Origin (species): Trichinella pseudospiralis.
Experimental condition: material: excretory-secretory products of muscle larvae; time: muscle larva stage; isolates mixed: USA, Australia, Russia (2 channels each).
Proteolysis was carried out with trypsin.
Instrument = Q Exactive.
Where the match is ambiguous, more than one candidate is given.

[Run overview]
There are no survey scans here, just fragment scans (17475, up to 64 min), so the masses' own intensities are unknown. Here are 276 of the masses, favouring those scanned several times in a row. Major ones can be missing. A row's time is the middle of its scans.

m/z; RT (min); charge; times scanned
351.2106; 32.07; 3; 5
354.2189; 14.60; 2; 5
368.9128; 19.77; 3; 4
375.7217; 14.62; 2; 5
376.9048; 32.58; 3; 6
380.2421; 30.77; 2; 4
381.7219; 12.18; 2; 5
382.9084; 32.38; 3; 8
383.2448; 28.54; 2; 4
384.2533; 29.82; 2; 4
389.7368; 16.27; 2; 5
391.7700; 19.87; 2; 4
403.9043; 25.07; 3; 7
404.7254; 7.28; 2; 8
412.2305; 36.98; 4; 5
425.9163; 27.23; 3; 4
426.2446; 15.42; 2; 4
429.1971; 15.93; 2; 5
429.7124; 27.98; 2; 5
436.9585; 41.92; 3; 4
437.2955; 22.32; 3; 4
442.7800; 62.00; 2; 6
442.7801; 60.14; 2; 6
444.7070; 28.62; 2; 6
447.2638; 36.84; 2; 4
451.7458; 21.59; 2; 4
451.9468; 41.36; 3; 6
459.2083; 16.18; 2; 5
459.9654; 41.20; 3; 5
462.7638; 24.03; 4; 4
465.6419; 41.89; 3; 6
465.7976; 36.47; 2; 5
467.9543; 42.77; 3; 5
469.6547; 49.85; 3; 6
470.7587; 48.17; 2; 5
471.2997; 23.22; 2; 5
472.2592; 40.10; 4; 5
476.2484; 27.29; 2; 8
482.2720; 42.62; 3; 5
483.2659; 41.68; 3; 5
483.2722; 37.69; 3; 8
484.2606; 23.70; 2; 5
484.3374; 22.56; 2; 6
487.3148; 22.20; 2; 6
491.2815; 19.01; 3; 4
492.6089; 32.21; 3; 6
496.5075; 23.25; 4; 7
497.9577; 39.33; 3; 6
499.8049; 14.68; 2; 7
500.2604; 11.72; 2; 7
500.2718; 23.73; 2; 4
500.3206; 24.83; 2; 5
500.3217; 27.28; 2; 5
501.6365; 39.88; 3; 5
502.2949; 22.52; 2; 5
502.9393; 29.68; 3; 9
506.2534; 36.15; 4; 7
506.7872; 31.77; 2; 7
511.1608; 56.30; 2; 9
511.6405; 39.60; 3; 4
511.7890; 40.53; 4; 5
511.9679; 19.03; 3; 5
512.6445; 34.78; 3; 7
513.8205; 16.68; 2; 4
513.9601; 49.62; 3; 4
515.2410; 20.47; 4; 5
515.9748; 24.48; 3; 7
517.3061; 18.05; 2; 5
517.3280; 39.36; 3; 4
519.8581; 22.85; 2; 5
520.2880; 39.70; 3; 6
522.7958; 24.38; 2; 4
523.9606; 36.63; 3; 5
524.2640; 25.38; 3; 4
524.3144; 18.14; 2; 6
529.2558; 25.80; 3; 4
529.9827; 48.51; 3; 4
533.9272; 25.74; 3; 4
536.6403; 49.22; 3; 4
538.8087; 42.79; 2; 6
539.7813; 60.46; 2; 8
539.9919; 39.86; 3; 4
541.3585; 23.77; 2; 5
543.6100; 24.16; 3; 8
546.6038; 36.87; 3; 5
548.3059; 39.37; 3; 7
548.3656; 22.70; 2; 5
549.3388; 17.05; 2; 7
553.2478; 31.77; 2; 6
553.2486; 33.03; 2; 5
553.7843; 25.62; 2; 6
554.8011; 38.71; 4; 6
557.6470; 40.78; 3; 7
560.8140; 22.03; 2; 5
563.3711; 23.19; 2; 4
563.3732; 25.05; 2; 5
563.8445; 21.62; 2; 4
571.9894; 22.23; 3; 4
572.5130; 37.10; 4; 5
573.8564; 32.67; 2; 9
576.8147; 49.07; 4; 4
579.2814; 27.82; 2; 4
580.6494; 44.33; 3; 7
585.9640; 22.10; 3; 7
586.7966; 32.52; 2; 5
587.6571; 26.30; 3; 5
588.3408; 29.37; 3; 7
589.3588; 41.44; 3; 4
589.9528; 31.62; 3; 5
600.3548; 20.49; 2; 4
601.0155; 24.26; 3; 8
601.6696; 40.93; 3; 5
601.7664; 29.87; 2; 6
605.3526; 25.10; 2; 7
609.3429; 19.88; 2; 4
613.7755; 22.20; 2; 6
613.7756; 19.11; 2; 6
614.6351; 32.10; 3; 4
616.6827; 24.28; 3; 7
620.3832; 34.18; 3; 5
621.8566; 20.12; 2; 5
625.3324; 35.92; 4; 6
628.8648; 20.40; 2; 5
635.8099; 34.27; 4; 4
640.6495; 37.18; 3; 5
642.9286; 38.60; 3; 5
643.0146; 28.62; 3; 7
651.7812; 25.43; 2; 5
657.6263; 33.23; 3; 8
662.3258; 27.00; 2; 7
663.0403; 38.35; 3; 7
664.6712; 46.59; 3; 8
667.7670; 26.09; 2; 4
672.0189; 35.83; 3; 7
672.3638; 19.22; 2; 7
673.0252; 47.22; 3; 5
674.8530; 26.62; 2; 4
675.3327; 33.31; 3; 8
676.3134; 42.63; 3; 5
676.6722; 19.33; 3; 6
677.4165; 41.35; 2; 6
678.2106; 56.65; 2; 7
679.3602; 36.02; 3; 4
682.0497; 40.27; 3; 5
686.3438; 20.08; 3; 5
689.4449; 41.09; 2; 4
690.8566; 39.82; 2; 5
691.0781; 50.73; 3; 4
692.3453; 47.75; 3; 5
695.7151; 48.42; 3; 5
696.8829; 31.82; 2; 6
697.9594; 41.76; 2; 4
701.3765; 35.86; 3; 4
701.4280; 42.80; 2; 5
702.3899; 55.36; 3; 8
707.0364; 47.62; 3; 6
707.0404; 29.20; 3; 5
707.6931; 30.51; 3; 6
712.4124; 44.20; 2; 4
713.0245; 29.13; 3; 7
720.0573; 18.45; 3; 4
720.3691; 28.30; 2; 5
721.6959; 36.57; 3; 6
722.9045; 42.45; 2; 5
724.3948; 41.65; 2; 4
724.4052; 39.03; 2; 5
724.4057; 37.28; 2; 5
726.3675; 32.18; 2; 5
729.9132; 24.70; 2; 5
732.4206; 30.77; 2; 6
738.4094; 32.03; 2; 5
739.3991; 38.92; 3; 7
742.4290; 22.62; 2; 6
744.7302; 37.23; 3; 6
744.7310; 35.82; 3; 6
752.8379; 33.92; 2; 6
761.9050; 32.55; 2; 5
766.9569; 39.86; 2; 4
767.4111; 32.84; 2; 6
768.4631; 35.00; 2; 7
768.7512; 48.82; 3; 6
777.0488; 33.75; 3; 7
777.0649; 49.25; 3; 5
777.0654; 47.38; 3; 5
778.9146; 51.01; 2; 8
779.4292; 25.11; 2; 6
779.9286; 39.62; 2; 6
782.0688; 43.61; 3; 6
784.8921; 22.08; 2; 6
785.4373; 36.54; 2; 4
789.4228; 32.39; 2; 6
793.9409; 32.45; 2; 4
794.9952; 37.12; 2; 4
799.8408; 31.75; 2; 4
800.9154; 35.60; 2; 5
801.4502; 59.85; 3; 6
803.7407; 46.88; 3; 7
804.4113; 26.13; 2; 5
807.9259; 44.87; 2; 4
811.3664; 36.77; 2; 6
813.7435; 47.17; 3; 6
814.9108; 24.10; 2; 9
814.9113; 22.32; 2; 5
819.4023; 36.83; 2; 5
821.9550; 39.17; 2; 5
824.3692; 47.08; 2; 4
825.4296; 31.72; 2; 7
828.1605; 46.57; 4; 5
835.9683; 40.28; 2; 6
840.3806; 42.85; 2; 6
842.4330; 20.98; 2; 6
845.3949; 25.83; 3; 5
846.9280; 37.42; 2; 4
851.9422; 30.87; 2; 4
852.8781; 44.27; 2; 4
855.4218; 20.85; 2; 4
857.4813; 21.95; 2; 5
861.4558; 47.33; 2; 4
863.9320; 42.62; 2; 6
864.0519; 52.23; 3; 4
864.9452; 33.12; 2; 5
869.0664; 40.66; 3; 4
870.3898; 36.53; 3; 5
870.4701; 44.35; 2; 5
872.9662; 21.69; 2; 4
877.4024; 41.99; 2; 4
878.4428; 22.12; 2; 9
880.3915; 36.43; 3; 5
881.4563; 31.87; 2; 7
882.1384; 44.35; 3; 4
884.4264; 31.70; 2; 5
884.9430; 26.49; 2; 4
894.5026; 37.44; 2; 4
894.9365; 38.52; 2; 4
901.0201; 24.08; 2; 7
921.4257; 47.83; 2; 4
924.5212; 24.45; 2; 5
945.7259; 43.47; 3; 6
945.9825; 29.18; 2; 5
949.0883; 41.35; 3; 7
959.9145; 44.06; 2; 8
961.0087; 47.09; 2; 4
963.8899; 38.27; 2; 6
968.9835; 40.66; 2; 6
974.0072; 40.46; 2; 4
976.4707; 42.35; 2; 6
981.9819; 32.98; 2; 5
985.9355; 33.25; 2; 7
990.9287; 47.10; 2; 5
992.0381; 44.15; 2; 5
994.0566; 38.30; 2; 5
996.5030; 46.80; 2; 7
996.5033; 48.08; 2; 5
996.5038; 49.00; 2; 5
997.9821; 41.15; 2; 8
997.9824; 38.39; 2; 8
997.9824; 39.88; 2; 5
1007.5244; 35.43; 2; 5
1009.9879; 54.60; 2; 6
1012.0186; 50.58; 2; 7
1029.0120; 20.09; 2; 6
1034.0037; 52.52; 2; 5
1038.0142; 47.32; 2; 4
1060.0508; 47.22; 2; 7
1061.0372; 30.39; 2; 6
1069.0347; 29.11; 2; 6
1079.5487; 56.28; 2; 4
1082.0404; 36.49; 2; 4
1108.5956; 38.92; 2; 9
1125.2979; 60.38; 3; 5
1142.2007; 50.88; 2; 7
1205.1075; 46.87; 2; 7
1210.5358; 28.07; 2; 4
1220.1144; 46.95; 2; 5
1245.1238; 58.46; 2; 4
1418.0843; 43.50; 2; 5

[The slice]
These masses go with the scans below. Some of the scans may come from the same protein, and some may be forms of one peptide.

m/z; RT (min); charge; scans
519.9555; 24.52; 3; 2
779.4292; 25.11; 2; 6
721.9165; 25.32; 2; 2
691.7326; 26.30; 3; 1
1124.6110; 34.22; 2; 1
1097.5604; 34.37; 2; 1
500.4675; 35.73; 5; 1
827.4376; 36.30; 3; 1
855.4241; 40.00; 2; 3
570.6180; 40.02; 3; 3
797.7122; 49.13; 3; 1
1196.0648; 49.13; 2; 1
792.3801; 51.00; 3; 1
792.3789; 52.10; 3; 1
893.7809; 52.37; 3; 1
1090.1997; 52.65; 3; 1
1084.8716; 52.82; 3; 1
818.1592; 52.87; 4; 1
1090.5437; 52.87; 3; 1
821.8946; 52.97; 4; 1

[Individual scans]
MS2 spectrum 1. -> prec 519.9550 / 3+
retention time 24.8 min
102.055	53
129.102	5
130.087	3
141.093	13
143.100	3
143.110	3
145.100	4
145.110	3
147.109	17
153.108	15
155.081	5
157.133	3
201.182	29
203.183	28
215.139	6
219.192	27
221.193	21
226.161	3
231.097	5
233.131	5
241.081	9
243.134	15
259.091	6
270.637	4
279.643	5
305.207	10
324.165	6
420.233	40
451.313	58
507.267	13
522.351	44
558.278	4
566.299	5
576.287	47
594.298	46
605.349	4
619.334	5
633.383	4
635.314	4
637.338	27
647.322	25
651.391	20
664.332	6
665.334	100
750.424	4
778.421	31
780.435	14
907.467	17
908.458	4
Sequence: (itraq8)-DSSALEEAK(itraq8) - 99%
Fragment assignments:
mz,ion
102.055,immonium E
215.139,LE-CO internal
226.161,y1++
231.097,EE-CO internal
241.081,EE-H2O internal
243.134,LE internal
259.091,EE internal
305.207,intact tag
420.233,b1
451.313,y1
507.267,b2
522.351,y2
566.299,a3
576.287,b3-H2O
594.298,b3
633.383,y3-H2O
637.338,a4
647.322,b4-H2O
651.391,y3
665.334,b4
750.424,a5
778.421,b5
780.435,y4
907.467,b6

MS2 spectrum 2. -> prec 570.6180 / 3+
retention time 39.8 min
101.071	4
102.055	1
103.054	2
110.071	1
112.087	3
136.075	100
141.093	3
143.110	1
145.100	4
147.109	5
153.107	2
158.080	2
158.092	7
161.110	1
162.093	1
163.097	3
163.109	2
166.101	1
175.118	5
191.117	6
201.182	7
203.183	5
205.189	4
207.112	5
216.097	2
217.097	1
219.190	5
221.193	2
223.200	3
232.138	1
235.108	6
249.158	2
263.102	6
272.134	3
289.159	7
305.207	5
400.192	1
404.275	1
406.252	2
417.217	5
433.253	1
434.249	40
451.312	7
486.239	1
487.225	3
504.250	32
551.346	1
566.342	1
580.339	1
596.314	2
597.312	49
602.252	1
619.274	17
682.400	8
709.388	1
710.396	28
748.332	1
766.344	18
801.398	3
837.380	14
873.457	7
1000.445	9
Sequence: (itraq8)-EYIYAFDSQGGR - 99%
Fragment assignments:
mz,ion
101.071,immonium Q
102.055,immonium E
112.087,immonium R-NH3
136.075,immonium Y
158.092,y1-NH3
175.118,y1
207.112,YA-CO internal
216.097,SQ internal
232.138,y2
235.108,YA internal
263.102,FD internal
272.134,y3-NH3
289.159,y3
305.207,intact tag
400.192,y4-NH3
406.252,a1
417.217,y4
434.249,b1
486.239,y5-H2O
487.225,y5-NH3
504.250,y5
597.312,b2
602.252,y6-NH3
619.274,y6
682.400,a3
710.396,b3
748.332,y7-H2O
766.344,y7
837.380,y8
873.457,b4
1000.445,y9

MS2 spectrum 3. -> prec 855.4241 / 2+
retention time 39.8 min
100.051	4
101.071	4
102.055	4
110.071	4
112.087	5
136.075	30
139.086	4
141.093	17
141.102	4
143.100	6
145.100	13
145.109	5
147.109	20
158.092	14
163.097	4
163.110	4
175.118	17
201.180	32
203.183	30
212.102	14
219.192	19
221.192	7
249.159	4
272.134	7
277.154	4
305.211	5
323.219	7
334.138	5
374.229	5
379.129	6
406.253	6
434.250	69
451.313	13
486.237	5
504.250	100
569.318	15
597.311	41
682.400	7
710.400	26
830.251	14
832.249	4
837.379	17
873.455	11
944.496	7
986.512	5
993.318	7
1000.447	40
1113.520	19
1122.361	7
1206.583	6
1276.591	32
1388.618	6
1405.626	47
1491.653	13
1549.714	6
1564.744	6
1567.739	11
The same neutral mass as scan 2, in a different charge state and at about the same time. The peaks in common include that scan's b1, b2, b3, b4, y1, y5, y8 and y9.
Sequence: (itraq8)-EYIYAFDSQGGR - 99%
Fragment assignments:
mz,ion
101.071,immonium Q
102.055,immonium E
112.087,immonium R-NH3
136.075,immonium Y
158.092,y1-NH3
175.118,y1
249.159,YI-CO internal
272.134,y3-NH3
277.154,YI internal
305.211,intact tag
334.138,AFD internal
406.253,a1
434.250,b1
486.237,y5-H2O
504.250,y5
569.318,a2
597.311,b2
682.400,a3
710.400,b3
837.379,y8
873.455,b4
944.496,b5
1000.447,y9
1113.520,y10
1206.583,b7
1276.591,y11

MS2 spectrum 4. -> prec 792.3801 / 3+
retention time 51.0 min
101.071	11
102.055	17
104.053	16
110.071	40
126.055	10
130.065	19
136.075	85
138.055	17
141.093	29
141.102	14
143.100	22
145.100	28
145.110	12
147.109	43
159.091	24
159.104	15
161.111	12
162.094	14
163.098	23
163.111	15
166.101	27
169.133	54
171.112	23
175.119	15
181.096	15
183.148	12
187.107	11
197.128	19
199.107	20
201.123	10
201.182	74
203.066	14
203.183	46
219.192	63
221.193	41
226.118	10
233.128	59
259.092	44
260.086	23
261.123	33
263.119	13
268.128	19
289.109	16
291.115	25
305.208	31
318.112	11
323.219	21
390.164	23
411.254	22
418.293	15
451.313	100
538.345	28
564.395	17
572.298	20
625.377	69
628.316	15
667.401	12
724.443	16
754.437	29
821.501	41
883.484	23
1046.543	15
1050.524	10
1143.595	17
Sequence: SDGLSMAMDVLPTSC(mmts)PVSSK(itraq8) - 90%
Fragment assignments:
mz,ion
104.053,immonium M
203.066,b2
260.086,b3
318.112,AMD internal
411.254,y5++
451.313,y1
538.345,y2
625.377,y3
628.316,y9++
724.443,y4
821.501,y5

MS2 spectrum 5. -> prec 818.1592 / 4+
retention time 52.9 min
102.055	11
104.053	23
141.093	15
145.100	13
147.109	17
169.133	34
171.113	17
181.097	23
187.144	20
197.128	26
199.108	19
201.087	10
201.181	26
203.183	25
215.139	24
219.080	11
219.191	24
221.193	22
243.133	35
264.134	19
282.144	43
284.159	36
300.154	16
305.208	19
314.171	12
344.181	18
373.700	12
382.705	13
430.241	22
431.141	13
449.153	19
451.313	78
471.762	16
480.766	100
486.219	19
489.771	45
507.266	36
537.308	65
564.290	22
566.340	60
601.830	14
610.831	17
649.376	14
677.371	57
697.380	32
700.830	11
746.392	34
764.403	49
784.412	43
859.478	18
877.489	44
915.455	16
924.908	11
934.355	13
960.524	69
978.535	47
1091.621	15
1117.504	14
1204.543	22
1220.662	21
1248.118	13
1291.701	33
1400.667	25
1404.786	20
Sequence: (itraq8)-SDGLSLTLEALP(ox)TTC(mmts)PVSSDMSMDK(itraq8) with an M+1 precursor - 85%
Fragment assignments:
mz,ion
102.055,immonium E
104.053,immonium M
169.133,PV-CO internal
171.113,GL internal
187.144,LT-CO internal
197.128,PV internal
201.087,EA internal
215.139,LT internal
219.080,MS internal
243.133,LE internal
284.159,PVS internal
305.208,intact tag
314.171,LEA internal
344.181,TLE internal
451.313,y1
486.219,PVSSD internal
507.266,b2
564.290,b3
566.340,y2
649.376,a4
677.371,b4
697.380,y3
700.830,y10++
746.392,b5-H2O
764.403,b5
784.412,y4
859.478,b6-H2O
877.489,b6
915.455,y5
960.524,b7-H2O
978.535,b7
1091.621,b8
1117.504,y7
1204.543,y8
1220.662,b9
1291.701,b10
1400.667,y10
1404.786,b11

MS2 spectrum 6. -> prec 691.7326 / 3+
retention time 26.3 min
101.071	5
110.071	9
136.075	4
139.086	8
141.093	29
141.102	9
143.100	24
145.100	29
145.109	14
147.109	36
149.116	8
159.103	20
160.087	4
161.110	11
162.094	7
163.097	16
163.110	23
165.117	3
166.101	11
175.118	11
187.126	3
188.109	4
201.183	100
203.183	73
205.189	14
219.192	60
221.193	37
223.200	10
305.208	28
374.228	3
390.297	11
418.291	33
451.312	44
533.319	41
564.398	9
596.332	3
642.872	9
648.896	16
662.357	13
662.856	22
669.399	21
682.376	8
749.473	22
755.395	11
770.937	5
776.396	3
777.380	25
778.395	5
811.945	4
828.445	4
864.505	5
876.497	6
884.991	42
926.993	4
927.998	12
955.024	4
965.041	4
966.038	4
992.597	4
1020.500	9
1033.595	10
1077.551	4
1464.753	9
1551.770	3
Sequence: (itraq8)-LDEN(deam)K(itraq8)N(deam)GQLK(itraq8) - 99%
Fragment assignments:
mz,ion
101.071,immonium Q
305.208,intact tag
390.297,a1
418.291,b1
451.312,y1
533.319,b2
564.398,y2
596.332,b5-H2O++
648.896,y6++
662.357,b3
662.856,b6++
749.473,y4
755.395,b8++
770.937,y8++
777.380,b4
811.945,b9++
828.445,y9++
864.505,y5

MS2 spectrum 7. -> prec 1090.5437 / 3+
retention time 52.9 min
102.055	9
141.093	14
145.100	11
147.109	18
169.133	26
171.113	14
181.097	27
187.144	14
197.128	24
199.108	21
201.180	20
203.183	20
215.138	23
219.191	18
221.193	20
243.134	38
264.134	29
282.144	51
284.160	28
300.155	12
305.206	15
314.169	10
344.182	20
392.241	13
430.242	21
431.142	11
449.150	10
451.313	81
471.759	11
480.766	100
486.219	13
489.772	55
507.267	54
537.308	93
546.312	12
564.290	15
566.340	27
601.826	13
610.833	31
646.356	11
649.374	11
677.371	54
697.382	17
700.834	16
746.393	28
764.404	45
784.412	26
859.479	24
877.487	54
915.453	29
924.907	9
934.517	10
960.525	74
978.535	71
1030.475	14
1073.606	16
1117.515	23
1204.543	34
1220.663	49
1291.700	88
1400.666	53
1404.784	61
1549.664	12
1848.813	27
Sequence: (itraq8)-SDGLSLTLEALP(ox)TTC(mmts)PVSSDMSMDK(itraq8) with an M+1 precursor - 90%
Fragment assignments:
mz,ion
102.055,immonium E
169.133,PV-CO internal
171.113,GL internal
187.144,LT-CO internal
197.128,PV internal
215.138,LT internal
243.134,LE internal
284.160,PVS internal
314.169,LEA internal
344.182,TLE internal
392.241,b1
449.150,TTC(mmts)P internal
451.313,y1
486.219,PVSSD internal
507.267,b2
564.290,b3
566.340,y2
649.374,a4
677.371,b4
697.382,y3
700.834,y10++
746.393,b5-H2O
764.404,b5
784.412,y4
859.479,b6-H2O
877.487,b6
915.453,y5
960.525,b7-H2O
978.535,b7
1030.475,y6
1073.606,b8-H2O
1117.515,y7
1204.543,y8
1220.663,b9
1291.700,b10
1400.666,y10
1404.784,b11
1549.664,y11

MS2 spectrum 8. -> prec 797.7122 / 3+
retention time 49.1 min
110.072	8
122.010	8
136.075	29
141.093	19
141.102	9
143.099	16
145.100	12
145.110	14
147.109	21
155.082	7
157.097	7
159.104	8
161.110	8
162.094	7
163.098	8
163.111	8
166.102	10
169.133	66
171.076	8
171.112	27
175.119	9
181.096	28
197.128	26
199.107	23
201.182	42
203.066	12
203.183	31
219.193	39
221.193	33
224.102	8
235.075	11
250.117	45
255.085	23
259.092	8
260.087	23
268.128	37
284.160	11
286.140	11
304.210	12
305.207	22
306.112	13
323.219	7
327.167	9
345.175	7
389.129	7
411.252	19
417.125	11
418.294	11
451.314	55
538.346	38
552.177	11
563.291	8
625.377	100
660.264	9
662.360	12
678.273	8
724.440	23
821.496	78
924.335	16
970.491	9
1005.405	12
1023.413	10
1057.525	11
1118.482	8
Compared with scan 4, the neutral mass is about 16.00 Da heavier. Recurring here: scan 4's b2, b3, y1, y2, y3, y4, y5 and y5++.
Sequence: SDGLSM(ox)AMDVLPTSC(mmts)PVSSK(itraq8) - 98%
Fragment assignments:
mz,ion
203.066,b2
260.087,b3
284.160,PVS internal
306.112,SM(ox)A internal
411.252,y5++
451.314,y1
538.346,y2
625.377,y3
660.264,b7-H2O
678.273,b7
724.440,y4
821.496,y5
924.335,b9
970.491,y6
1023.413,b10
1057.525,y7
1118.482,b11-H2O

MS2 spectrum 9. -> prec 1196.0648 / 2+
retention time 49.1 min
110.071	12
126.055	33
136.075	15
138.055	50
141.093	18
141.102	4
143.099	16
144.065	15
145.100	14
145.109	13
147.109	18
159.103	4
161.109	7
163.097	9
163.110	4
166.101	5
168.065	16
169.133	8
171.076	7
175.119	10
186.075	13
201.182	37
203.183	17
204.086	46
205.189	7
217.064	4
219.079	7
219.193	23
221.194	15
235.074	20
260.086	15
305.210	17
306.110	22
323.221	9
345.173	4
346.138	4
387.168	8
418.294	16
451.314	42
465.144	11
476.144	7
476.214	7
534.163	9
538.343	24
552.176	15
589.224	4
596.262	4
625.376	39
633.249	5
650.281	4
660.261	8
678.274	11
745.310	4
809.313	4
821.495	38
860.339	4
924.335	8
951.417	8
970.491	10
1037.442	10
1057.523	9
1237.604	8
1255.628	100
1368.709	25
The same neutral mass as scan 8, in a different charge state and at about the same time. Recurring here: that scan's b7, b9, y1, y2, y3, y5, y6 and y7.
Sequence: SDGLSM(ox)AMDVLPTSC(mmts)PVSSK(itraq8) - 99%
Fragment assignments:
mz,ion
260.086,b3
305.210,intact tag
306.110,SM(ox)A internal
346.138,MDV internal
451.314,y1
465.144,M(ox)AMD internal
538.343,y2
589.224,b6-H2O
625.376,y3
660.261,b7-H2O
678.274,b7
745.310,b8-CH4SO
809.313,b8
821.495,y5
860.339,b9-CH4SO
924.335,b9
970.491,y6
1057.523,y7
1237.604,y9-H2O
1255.628,y9
1368.709,y10

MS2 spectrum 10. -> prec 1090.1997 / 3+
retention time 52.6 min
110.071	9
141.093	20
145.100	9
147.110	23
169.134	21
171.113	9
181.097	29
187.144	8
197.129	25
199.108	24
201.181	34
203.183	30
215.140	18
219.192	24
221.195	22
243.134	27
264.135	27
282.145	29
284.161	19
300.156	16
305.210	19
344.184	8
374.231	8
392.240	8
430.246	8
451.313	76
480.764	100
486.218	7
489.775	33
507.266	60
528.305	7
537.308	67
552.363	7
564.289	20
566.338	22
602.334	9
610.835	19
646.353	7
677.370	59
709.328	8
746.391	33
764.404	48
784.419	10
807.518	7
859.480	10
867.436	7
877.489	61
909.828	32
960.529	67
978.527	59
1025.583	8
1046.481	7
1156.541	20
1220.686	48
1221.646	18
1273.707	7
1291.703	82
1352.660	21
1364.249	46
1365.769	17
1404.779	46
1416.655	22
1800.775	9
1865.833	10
Sequence: (itraq8)-SDGLSLTLEALPTTC(mmts)PVSSDM(ox)SMDK(itraq8) - 90% / (itraq8)-SDGLSLTLEALPTTC(mmts)PVSSDMSM(ox)DK(itraq8) - 10%
Fragment assignments (first sequence):
mz,ion
169.134,PV-CO internal
171.113,GL internal
181.097,PT-H2O internal
187.144,LT-CO internal
197.129,PV internal
199.108,PT internal
215.140,LT internal
243.134,LE internal
282.145,PTT-H2O internal
284.161,PVS internal
300.156,PTT internal
305.210,intact tag
392.240,b1
451.313,y1
486.218,PVSSD internal
507.266,b2
564.289,b3
566.338,y2
677.370,b4
746.391,b5-H2O
764.404,b5
784.419,y4
859.480,b6-H2O
877.489,b6
960.529,b7-H2O
978.527,b7
1046.481,y6
1156.541,y8-CH4SO
1220.686,b9
1273.707,b10-H2O
1291.703,b10
1352.660,y10-CH4SO
1404.779,b11
1416.655,y10

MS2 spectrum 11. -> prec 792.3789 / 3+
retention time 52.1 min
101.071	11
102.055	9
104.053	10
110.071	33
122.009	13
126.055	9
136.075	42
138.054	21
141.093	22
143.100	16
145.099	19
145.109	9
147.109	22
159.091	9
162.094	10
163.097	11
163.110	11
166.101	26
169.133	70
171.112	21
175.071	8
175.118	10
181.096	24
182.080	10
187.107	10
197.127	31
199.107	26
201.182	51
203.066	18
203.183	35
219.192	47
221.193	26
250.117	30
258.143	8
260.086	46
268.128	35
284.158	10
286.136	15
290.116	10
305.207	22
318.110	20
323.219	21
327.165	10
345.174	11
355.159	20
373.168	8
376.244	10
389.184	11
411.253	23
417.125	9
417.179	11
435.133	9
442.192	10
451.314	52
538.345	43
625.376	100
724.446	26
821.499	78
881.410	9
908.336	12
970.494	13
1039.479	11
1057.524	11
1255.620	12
The same precursor as scan 4. The peaks in common include that scan's b2, b3, y1, y2, y3, y4, y5 and y5++.
Sequence: SDGLSMAMDVLPTSC(mmts)PVSSK(itraq8) - 99%
Fragment assignments:
mz,ion
104.053,immonium M
175.071,a2
203.066,b2
258.143,GLS internal
260.086,b3
284.158,PVS internal
286.136,DGL internal
290.116,SMA internal
318.110,AMD internal
345.174,a4
355.159,b4-H2O
373.168,b4
389.184,GLSM internal
411.253,y5++
417.179,AMDV internal
435.133,PTSC(mmts) internal
442.192,b5-H2O
451.314,y1
538.345,y2
625.376,y3
724.446,y4
821.499,y5
908.336,b9
970.494,y6
1057.524,y7
1255.620,y9

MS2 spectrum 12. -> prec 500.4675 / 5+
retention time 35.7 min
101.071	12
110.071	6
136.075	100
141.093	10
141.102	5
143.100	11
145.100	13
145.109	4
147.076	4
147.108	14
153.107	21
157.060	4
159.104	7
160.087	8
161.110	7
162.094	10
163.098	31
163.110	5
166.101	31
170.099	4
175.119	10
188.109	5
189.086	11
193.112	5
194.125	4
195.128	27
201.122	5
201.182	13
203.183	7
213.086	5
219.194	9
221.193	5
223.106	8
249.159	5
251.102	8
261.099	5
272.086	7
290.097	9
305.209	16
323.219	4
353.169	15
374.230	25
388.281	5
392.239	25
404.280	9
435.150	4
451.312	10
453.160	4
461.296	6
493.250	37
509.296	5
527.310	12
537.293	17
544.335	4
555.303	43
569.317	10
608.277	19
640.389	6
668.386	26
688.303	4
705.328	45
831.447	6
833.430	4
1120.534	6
Sequence: (itraq8)-SYIYSSDLQK(itraq8)PDGNFR - 99%
Fragment assignments:
mz,ion
101.071,immonium Q
136.075,immonium Y
175.119,y1
213.086,PD internal
223.106,YS-CO internal
251.102,YS internal
272.086,SSD-H2O internal
290.097,SSD internal
305.209,intact tag
353.169,y6++
392.239,b1
453.160,YSSD internal
493.250,y4
527.310,a2
537.293,b2-H2O
555.303,b2
569.317,y7++
608.277,y5
640.389,a3
668.386,b3
688.303,y6-NH3
705.328,y6
831.447,b4
1120.534,b7

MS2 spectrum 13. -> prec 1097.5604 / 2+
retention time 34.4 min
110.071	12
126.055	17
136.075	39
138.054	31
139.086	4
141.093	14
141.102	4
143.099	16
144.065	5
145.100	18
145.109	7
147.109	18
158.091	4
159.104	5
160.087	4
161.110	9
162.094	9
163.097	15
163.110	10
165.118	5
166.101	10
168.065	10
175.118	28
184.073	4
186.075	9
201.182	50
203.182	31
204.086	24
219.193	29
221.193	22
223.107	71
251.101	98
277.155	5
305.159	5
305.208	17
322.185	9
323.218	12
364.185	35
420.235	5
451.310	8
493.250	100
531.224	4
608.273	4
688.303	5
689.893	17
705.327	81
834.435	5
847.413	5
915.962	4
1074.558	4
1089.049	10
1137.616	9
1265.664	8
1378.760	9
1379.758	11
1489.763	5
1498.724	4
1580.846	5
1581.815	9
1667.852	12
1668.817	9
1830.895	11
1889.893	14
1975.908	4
Against scan 12, the neutral mass is about 304.19 Da lighter. Shared peaks include scan 12's y1, y4, y5 and y6. Shifted by that mass: that scan's b2 to 251.101, b3 to 364.185.
Sequence: SYIYSSDLQK(itraq8)PDGNFR - 99%
Fragment assignments:
mz,ion
136.075,immonium Y
158.091,y1-NH3
175.118,y1
223.107,a2
251.101,b2
277.155,YI internal
305.159,y2-NH3
305.208,intact tag
322.185,y2
364.185,b3
493.250,y4
608.273,y5
688.303,y6-NH3
689.893,y9++
705.327,y6
834.435,y12++
915.962,y13++
1089.049,prec-NH3++
1137.616,y7
1265.664,y8
1378.760,y9
1379.758,y9 13C
1489.763,b10
1580.846,y11
1667.852,y12
1830.895,y13

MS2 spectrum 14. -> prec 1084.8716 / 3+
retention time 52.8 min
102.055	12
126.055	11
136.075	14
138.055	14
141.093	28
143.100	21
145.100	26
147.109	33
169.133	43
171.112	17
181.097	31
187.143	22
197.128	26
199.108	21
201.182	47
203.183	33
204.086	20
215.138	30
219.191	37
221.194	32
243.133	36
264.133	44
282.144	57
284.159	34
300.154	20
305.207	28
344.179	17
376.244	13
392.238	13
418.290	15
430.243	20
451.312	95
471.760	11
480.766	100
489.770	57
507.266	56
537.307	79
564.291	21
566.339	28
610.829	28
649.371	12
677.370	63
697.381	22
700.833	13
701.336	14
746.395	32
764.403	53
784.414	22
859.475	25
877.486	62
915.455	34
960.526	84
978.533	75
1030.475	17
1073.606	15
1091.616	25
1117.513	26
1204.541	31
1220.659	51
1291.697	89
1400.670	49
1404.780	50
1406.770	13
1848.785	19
Relative to scan 10, this peptide measures about 15.98 Da lighter. The peaks in common include that scan's b6, b7, b9, b10, b11, y1, y2 and y4. Moved by the same mass: that scan's y6 to 1030.475, y10 to 1400.670.
Sequence: (itraq8)-SDGLSLTLEALPTTC(mmts)PVSSDMSMDK(itraq8) - 99%
Fragment assignments:
mz,ion
102.055,immonium E
169.133,PV-CO internal
171.112,GL internal
181.097,PT-H2O internal
187.143,LT-CO internal
197.128,PV internal
199.108,PT internal
215.138,LT internal
243.133,LE internal
282.144,PTT-H2O internal
284.159,PVS internal
300.154,PTT internal
305.207,intact tag
344.179,TLE internal
392.238,b1
451.312,y1
507.266,b2
564.291,b3
566.339,y2
677.370,b4
697.381,y3
700.833,y10++
701.336,y10++ 13C
746.395,b5-H2O
764.403,b5
784.414,y4
859.475,b6-H2O
877.486,b6
915.455,y5
960.526,b7-H2O
978.533,b7
1030.475,y6
1073.606,b8-H2O
1091.616,b8
1117.513,y7
1204.541,y8
1220.659,b9
1291.697,b10
1400.670,y10
1404.780,b11
1848.785,y14

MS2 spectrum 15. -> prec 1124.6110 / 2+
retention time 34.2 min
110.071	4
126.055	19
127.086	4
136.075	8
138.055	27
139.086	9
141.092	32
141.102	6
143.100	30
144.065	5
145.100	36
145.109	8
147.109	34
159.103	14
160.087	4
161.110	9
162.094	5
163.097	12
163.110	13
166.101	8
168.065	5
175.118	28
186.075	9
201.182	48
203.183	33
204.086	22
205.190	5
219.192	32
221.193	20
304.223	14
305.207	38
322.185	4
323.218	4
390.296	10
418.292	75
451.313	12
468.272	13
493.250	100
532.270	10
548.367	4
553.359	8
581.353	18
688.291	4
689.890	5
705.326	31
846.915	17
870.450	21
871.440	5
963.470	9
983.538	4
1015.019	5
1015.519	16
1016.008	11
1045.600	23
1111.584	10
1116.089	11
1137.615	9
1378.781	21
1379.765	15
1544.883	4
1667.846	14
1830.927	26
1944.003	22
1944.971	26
Against scan 13, the neutral mass is about 54.10 Da heavier. The peaks in common include scan 13's y2, y4, y6, y7, y9, y9++, y12 and y13. Moved by the same mass: scan 13's b3 to 418.292 (b1 here).
Sequence: (itraq8)-IYSSDLQK(itraq8)PDGNFR - 99%
Fragment assignments:
mz,ion
136.075,immonium Y
175.118,y1
322.185,y2
390.296,a1
418.292,b1
493.250,y4
553.359,a2
581.353,b2
688.291,y6-NH3
689.890,y9++
705.326,y6
870.450,b5
983.538,b6
1111.584,b7
1116.089,prec-NH3++
1137.615,y7
1378.781,y9
1667.846,y12
1830.927,y13

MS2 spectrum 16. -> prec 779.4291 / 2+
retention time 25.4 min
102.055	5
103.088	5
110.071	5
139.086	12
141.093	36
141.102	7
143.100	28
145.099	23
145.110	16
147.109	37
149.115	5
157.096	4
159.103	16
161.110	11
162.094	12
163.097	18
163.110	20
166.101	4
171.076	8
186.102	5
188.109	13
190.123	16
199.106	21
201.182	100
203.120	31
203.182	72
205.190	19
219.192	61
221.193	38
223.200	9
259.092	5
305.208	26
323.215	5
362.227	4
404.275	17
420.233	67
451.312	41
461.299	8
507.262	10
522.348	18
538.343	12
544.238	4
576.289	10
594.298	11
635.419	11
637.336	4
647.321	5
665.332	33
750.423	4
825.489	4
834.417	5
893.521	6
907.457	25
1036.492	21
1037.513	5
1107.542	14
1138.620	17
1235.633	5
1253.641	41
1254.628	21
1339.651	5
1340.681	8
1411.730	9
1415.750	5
Same neutral mass as scan 1, at another charge. Recurring here: that scan's b1, b2, b3, b4, b6, y1 and y2.
Sequence: (itraq8)-DSSALEEAK(itraq8) - 99%
Fragment assignments:
mz,ion
102.055,immonium E
305.208,intact tag
420.233,b1
451.312,y1
507.262,b2
522.348,y2
576.289,b3-H2O
594.298,b3
637.336,a4
647.321,b4-H2O
665.332,b4
893.521,y5
907.457,b6
1036.492,b7
1107.542,b8
1138.620,y8

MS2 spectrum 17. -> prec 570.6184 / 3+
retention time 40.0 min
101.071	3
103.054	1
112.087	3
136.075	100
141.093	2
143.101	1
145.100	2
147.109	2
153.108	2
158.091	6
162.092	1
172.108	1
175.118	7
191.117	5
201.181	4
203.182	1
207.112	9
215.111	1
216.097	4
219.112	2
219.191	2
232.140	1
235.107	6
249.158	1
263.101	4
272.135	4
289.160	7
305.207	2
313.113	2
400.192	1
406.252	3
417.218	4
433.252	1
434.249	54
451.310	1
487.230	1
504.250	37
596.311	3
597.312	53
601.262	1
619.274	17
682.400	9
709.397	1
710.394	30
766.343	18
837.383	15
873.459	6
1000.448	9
Same neutral mass as scan 3, in a different charge state and at about the same time. Shared peaks include that scan's b1, b2, b3, b4, y1, y5, y8 and y9.
Sequence: (itraq8)-EYIYAFDSQGGR - 99%
Fragment assignments:
mz,ion
101.071,immonium Q
112.087,immonium R-NH3
136.075,immonium Y
158.091,y1-NH3
175.118,y1
191.117,AF-CO internal
207.112,YA-CO internal
215.111,y2-NH3
216.097,SQ internal
219.112,AF internal
232.140,y2
235.107,YA internal
263.101,FD internal
272.135,y3-NH3
289.160,y3
400.192,y4-NH3
406.252,a1
417.218,y4
434.249,b1
487.230,y5-NH3
504.250,y5
597.312,b2
601.262,y6-H2O
619.274,y6
682.400,a3
710.394,b3
766.343,y7
837.383,y8
873.459,b4
1000.448,y9

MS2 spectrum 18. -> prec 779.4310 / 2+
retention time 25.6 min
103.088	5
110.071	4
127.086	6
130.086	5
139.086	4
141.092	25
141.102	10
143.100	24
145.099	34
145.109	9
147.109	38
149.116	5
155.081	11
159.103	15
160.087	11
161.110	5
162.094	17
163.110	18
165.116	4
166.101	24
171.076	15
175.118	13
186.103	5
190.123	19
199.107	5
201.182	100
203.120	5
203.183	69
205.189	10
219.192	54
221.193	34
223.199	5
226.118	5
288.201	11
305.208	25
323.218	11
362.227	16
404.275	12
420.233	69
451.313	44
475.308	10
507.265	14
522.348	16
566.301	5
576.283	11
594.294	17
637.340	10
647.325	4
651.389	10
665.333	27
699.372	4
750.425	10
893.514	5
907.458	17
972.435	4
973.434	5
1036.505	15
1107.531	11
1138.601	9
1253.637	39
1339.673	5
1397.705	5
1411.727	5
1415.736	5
The same precursor as scan 16 and at about the same time. Shared peaks include scan 16's b4, b6, b7, b8, y1, y2, y5 and y8.
Sequence: (itraq8)-DSSALEEAK(itraq8) - 99%
Fragment assignments:
mz,ion
305.208,intact tag
420.233,b1
451.313,y1
507.265,b2
522.348,y2
566.301,a3
576.283,b3-H2O
594.294,b3
637.340,a4
647.325,b4-H2O
651.389,y3
665.333,b4
893.514,y5
907.458,b6
1036.505,b7
1107.531,b8
1138.601,y8

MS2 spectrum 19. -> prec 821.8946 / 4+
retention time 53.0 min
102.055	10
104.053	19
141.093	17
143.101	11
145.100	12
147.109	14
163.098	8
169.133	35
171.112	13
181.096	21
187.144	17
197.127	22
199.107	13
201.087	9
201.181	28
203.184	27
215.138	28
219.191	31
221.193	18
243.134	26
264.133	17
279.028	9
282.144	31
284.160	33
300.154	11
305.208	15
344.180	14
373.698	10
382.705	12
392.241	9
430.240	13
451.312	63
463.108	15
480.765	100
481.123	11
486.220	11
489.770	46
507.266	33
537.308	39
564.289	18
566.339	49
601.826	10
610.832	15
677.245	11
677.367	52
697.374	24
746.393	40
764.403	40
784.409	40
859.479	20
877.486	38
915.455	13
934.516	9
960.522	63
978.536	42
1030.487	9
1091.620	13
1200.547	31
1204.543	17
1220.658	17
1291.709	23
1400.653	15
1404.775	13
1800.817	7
Against scan 10, the neutral mass is about 15.97 Da heavier. Shared peaks include that scan's b5, b6, b7, b10, b11, y1, y2 and y4.
Sequence: (itraq8)-SDGLSLTLEALP(ox)TTC(mmts)P(ox)VSSDMSMDK(itraq8) - 70% / (itraq8)-SDGLSLTLEALPTTC(mmts)P(ox)VSSDM(ox)SMDK(itraq8) - 10% / (itraq8)-SDGLSLTLEALP(ox)TTC(mmts)PVSSDM(ox)SMDK(itraq8) - 10%
Fragment assignments (first sequence):
mz,ion
102.055,immonium E
104.053,immonium M
171.112,GL internal
187.144,LT-CO internal
197.127,LT-H2O internal
201.087,EA internal
215.138,LT internal
243.134,LE internal
282.144,P(ox)VS-H2O internal
300.154,P(ox)VS internal
305.208,intact tag
344.180,TLE internal
392.241,b1
451.312,y1
507.266,b2
564.289,b3
566.339,y2
677.367,b4
697.374,y3
746.393,b5-H2O
764.403,b5
784.409,y4
859.479,b6-H2O
877.486,b6
915.455,y5
960.522,b7-H2O
978.536,b7
1030.487,y6
1091.620,b8
1204.543,y8
1220.658,b9
1291.709,b10
1404.775,b11

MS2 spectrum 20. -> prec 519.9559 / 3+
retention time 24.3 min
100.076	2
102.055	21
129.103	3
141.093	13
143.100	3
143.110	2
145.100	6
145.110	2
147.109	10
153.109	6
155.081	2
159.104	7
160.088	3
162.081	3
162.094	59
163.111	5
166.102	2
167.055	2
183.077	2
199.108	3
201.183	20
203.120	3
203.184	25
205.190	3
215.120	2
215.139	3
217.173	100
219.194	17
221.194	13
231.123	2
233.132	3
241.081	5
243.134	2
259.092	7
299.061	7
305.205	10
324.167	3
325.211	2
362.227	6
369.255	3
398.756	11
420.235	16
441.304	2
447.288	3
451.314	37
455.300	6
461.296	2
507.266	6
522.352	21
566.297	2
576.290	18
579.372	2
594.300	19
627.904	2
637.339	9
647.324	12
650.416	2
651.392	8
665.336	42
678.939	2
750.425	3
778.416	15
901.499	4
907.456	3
The same neutral mass as scan 18, in a different charge state. Shared peaks include that scan's b1, b2, b3, b4, b6, y1, y2 and y3.
Sequence: (itraq8)-DSSALEEAK(itraq8) - 99%
Fragment assignments:
mz,ion
102.055,immonium E
420.235,b1
451.314,y1
507.266,b2
522.352,y2
566.297,a3
576.290,b3-H2O
594.300,b3
637.339,a4
647.324,b4-H2O
651.392,y3
665.336,b4
750.425,a5
778.416,b5
907.456,b6

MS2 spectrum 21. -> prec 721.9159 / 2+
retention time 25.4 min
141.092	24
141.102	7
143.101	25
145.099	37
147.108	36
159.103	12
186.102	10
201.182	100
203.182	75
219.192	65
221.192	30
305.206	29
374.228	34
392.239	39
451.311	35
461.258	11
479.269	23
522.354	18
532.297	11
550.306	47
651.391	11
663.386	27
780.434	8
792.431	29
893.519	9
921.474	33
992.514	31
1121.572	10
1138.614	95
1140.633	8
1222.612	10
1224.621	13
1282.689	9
Relative to scan 1, this peptide measures about 115.03 Da lighter. The peaks in common include scan 1's y1, y2, y3 and y4. Shifted by that mass: that scan's b2 to 392.239 (b1 here), b3 to 479.269 (b2 here), b4 to 550.306 (b3 here), b5 to 663.386 (b4 here), b6 to 792.431 (b5 here).
Sequence: (itraq8)-SSALEEAK(itraq8) - 99%
Fragment assignments:
mz,ion
392.239,b1
451.311,y1
461.258,b2-H2O
479.269,b2
522.354,y2
532.297,b3-H2O
550.306,b3
651.391,y3
663.386,b4
780.434,y4
792.431,b5
893.519,y5
921.474,b6
992.514,b7

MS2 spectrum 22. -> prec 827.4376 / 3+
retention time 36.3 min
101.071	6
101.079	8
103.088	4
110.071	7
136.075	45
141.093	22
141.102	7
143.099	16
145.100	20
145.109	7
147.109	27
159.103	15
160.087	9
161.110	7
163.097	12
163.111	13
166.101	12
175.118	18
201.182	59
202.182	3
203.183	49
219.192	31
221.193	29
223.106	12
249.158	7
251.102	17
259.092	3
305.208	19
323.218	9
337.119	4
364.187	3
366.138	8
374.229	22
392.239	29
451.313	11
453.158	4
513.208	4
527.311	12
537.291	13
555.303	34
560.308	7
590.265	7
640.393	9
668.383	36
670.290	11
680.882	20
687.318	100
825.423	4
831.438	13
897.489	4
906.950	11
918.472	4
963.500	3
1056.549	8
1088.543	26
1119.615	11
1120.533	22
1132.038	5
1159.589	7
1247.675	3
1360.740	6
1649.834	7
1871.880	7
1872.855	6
Against scan 12, the neutral mass is about 18.01 Da lighter. Shared peaks include scan 12's b1, b2, b3, b4, b7 and y1. Shifted by that mass, divided by the ion's charge: scan 12's y5 to 590.265, y6 to 687.318, y7++ to 560.308.
Sequence: (itraq8)-SYIYSSDLQK(itraq8)PD(-h2o)GNFR - 85%
Fragment assignments:
mz,ion
101.071,immonium Q
136.075,immonium Y
175.118,y1
223.106,YS-CO internal
251.102,YS internal
305.208,intact tag
366.138,PD(-h2o)GN internal
392.239,b1
453.158,YSSD internal
513.208,PD(-h2o)GNF internal
527.311,a2
537.291,b2-H2O
555.303,b2
560.308,y7++
590.265,y5
640.393,a3
668.383,b3
670.290,y6-NH3
680.882,y9++
687.318,y6
825.423,y12++
831.438,b4
897.489,b10++
906.950,y13++
918.472,b5
963.500,y14++
1119.615,y7
1120.533,b7
1247.675,y8
1360.740,y9
1649.834,y12

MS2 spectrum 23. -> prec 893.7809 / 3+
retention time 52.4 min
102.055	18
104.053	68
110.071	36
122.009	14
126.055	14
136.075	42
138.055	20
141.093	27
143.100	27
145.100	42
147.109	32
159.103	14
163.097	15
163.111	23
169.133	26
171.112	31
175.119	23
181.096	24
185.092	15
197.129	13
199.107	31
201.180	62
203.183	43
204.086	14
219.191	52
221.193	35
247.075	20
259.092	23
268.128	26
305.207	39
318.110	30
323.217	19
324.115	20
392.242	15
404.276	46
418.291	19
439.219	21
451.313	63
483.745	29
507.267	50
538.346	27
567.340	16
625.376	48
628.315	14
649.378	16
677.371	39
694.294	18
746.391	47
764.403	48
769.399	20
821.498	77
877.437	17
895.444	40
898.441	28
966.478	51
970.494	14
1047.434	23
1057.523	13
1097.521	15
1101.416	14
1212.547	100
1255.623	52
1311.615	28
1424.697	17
Against scan 4, the neutral mass is about 304.20 Da heavier. Recurring here: scan 4's y1, y2, y3, y5 and y9++. Shifted by that mass: that scan's b2 to 507.267.
Sequence: (itraq8)-SDGLSMAMDVLPTSC(mmts)PVSSK(itraq8) - 99%
Fragment assignments:
mz,ion
104.053,immonium M
169.133,PV-CO internal
171.112,GL internal
181.096,PT-H2O internal
197.129,PV internal
199.107,PT internal
247.075,MD internal
318.110,AMD internal
392.242,b1
451.313,y1
507.267,b2
538.346,y2
625.376,y3
628.315,y9++
649.378,a4
677.371,b4
746.391,b5-H2O
764.403,b5
821.498,y5
877.437,b6-H2O
895.444,b6
966.478,b7
970.494,y6
1057.523,y7
1097.521,b8
1212.547,b9
1255.623,y9
1311.615,b10
1424.697,b11
Likely co-fragmented peptide: (itraq8)-VYSDEC(mmts)PTTTEEYDQIEC(mmts)R, charge 3, m/z 893.04; its peaks: y1 175.119, y2 324.115, b2 567.340, y5 694.294, b4 769.399, b5 898.441, b6 1047.434

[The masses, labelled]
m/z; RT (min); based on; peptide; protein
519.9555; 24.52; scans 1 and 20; (itraq8)-DSSALEEAK(itraq8); BAR domain-containing protein (A0A0V0XQR3)
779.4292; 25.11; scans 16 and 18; (itraq8)-DSSALEEAK(itraq8); BAR domain-containing protein (A0A0V0XQR3)
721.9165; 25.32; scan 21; (itraq8)-SSALEEAK(itraq8); BAR domain-containing protein (A0A0V0XQR3)
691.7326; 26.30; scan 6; (itraq8)-LDEN(deam)K(itraq8)N(deam)GQLK(itraq8); BAR domain-containing protein (A0A0V0XQR3)
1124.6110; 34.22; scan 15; (itraq8)-IYSSDLQK(itraq8)PDGNFR; BAR domain-containing protein (A0A0V0XQR3)
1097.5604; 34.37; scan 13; SYIYSSDLQK(itraq8)PDGNFR; BAR domain-containing protein (A0A0V0XQR3)
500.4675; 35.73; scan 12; (itraq8)-SYIYSSDLQK(itraq8)PDGNFR; BAR domain-containing protein (A0A0V0XQR3)
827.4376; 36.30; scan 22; (itraq8)-SYIYSSDLQK(itraq8)PD(-h2o)GNFR; BAR domain-containing protein (A0A0V0XQR3)
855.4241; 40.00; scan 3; (itraq8)-EYIYAFDSQGGR; BAR domain-containing protein (A0A0V0XQR3)
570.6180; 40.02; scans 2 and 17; (itraq8)-EYIYAFDSQGGR; BAR domain-containing protein (A0A0V0XQR3)
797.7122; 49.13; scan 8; SDGLSM(ox)AMDVLPTSC(mmts)PVSSK(itraq8); BAR domain-containing protein (A0A0V0XQR3)
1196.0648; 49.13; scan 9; SDGLSM(ox)AMDVLPTSC(mmts)PVSSK(itraq8); BAR domain-containing protein (A0A0V0XQR3)
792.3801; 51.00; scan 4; SDGLSMAMDVLPTSC(mmts)PVSSK(itraq8); BAR domain-containing protein (A0A0V0XQR3)
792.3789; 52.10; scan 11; SDGLSMAMDVLPTSC(mmts)PVSSK(itraq8); BAR domain-containing protein (A0A0V0XQR3)
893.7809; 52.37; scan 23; (itraq8)-SDGLSMAMDVLPTSC(mmts)PVSSK(itraq8); BAR domain-containing protein (A0A0V0XQR3)
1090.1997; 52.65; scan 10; (itraq8)-SDGLSLTLEALPTTC(mmts)PVSSDM(ox)SMDK(itraq8) (site uncertain); BAR domain-containing protein (A0A0V0XQR3)
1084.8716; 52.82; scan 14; (itraq8)-SDGLSLTLEALPTTC(mmts)PVSSDMSMDK(itraq8); BAR domain-containing protein (A0A0V0XQR3)
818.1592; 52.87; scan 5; (itraq8)-SDGLSLTLEALP(ox)TTC(mmts)PVSSDMSMDK(itraq8) with an M+1 precursor; BAR domain-containing protein (A0A0V0XQR3)
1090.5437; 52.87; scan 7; (itraq8)-SDGLSLTLEALP(ox)TTC(mmts)PVSSDMSMDK(itraq8) with an M+1 precursor; BAR domain-containing protein (A0A0V0XQR3)
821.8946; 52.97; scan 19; (itraq8)-SDGLSLTLEALP(ox)TTC(mmts)P(ox)VSSDMSMDK(itraq8) (site uncertain); BAR domain-containing protein (A0A0V0XQR3)

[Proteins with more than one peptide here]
- Scans 1, 2, 3, 4, 5, 6, 7, 8, 9, 10, 11, 12, 13, 14, 15, 16, 17, 18, 19, 20, 21, 22 and 23: 8 peptides of BAR domain-containing protein (T4E_8751, A0A0V0XQR3). These scans cover residues 30-45, 56-75, 101-110, 341-361 and 376-400 of its 437 residues.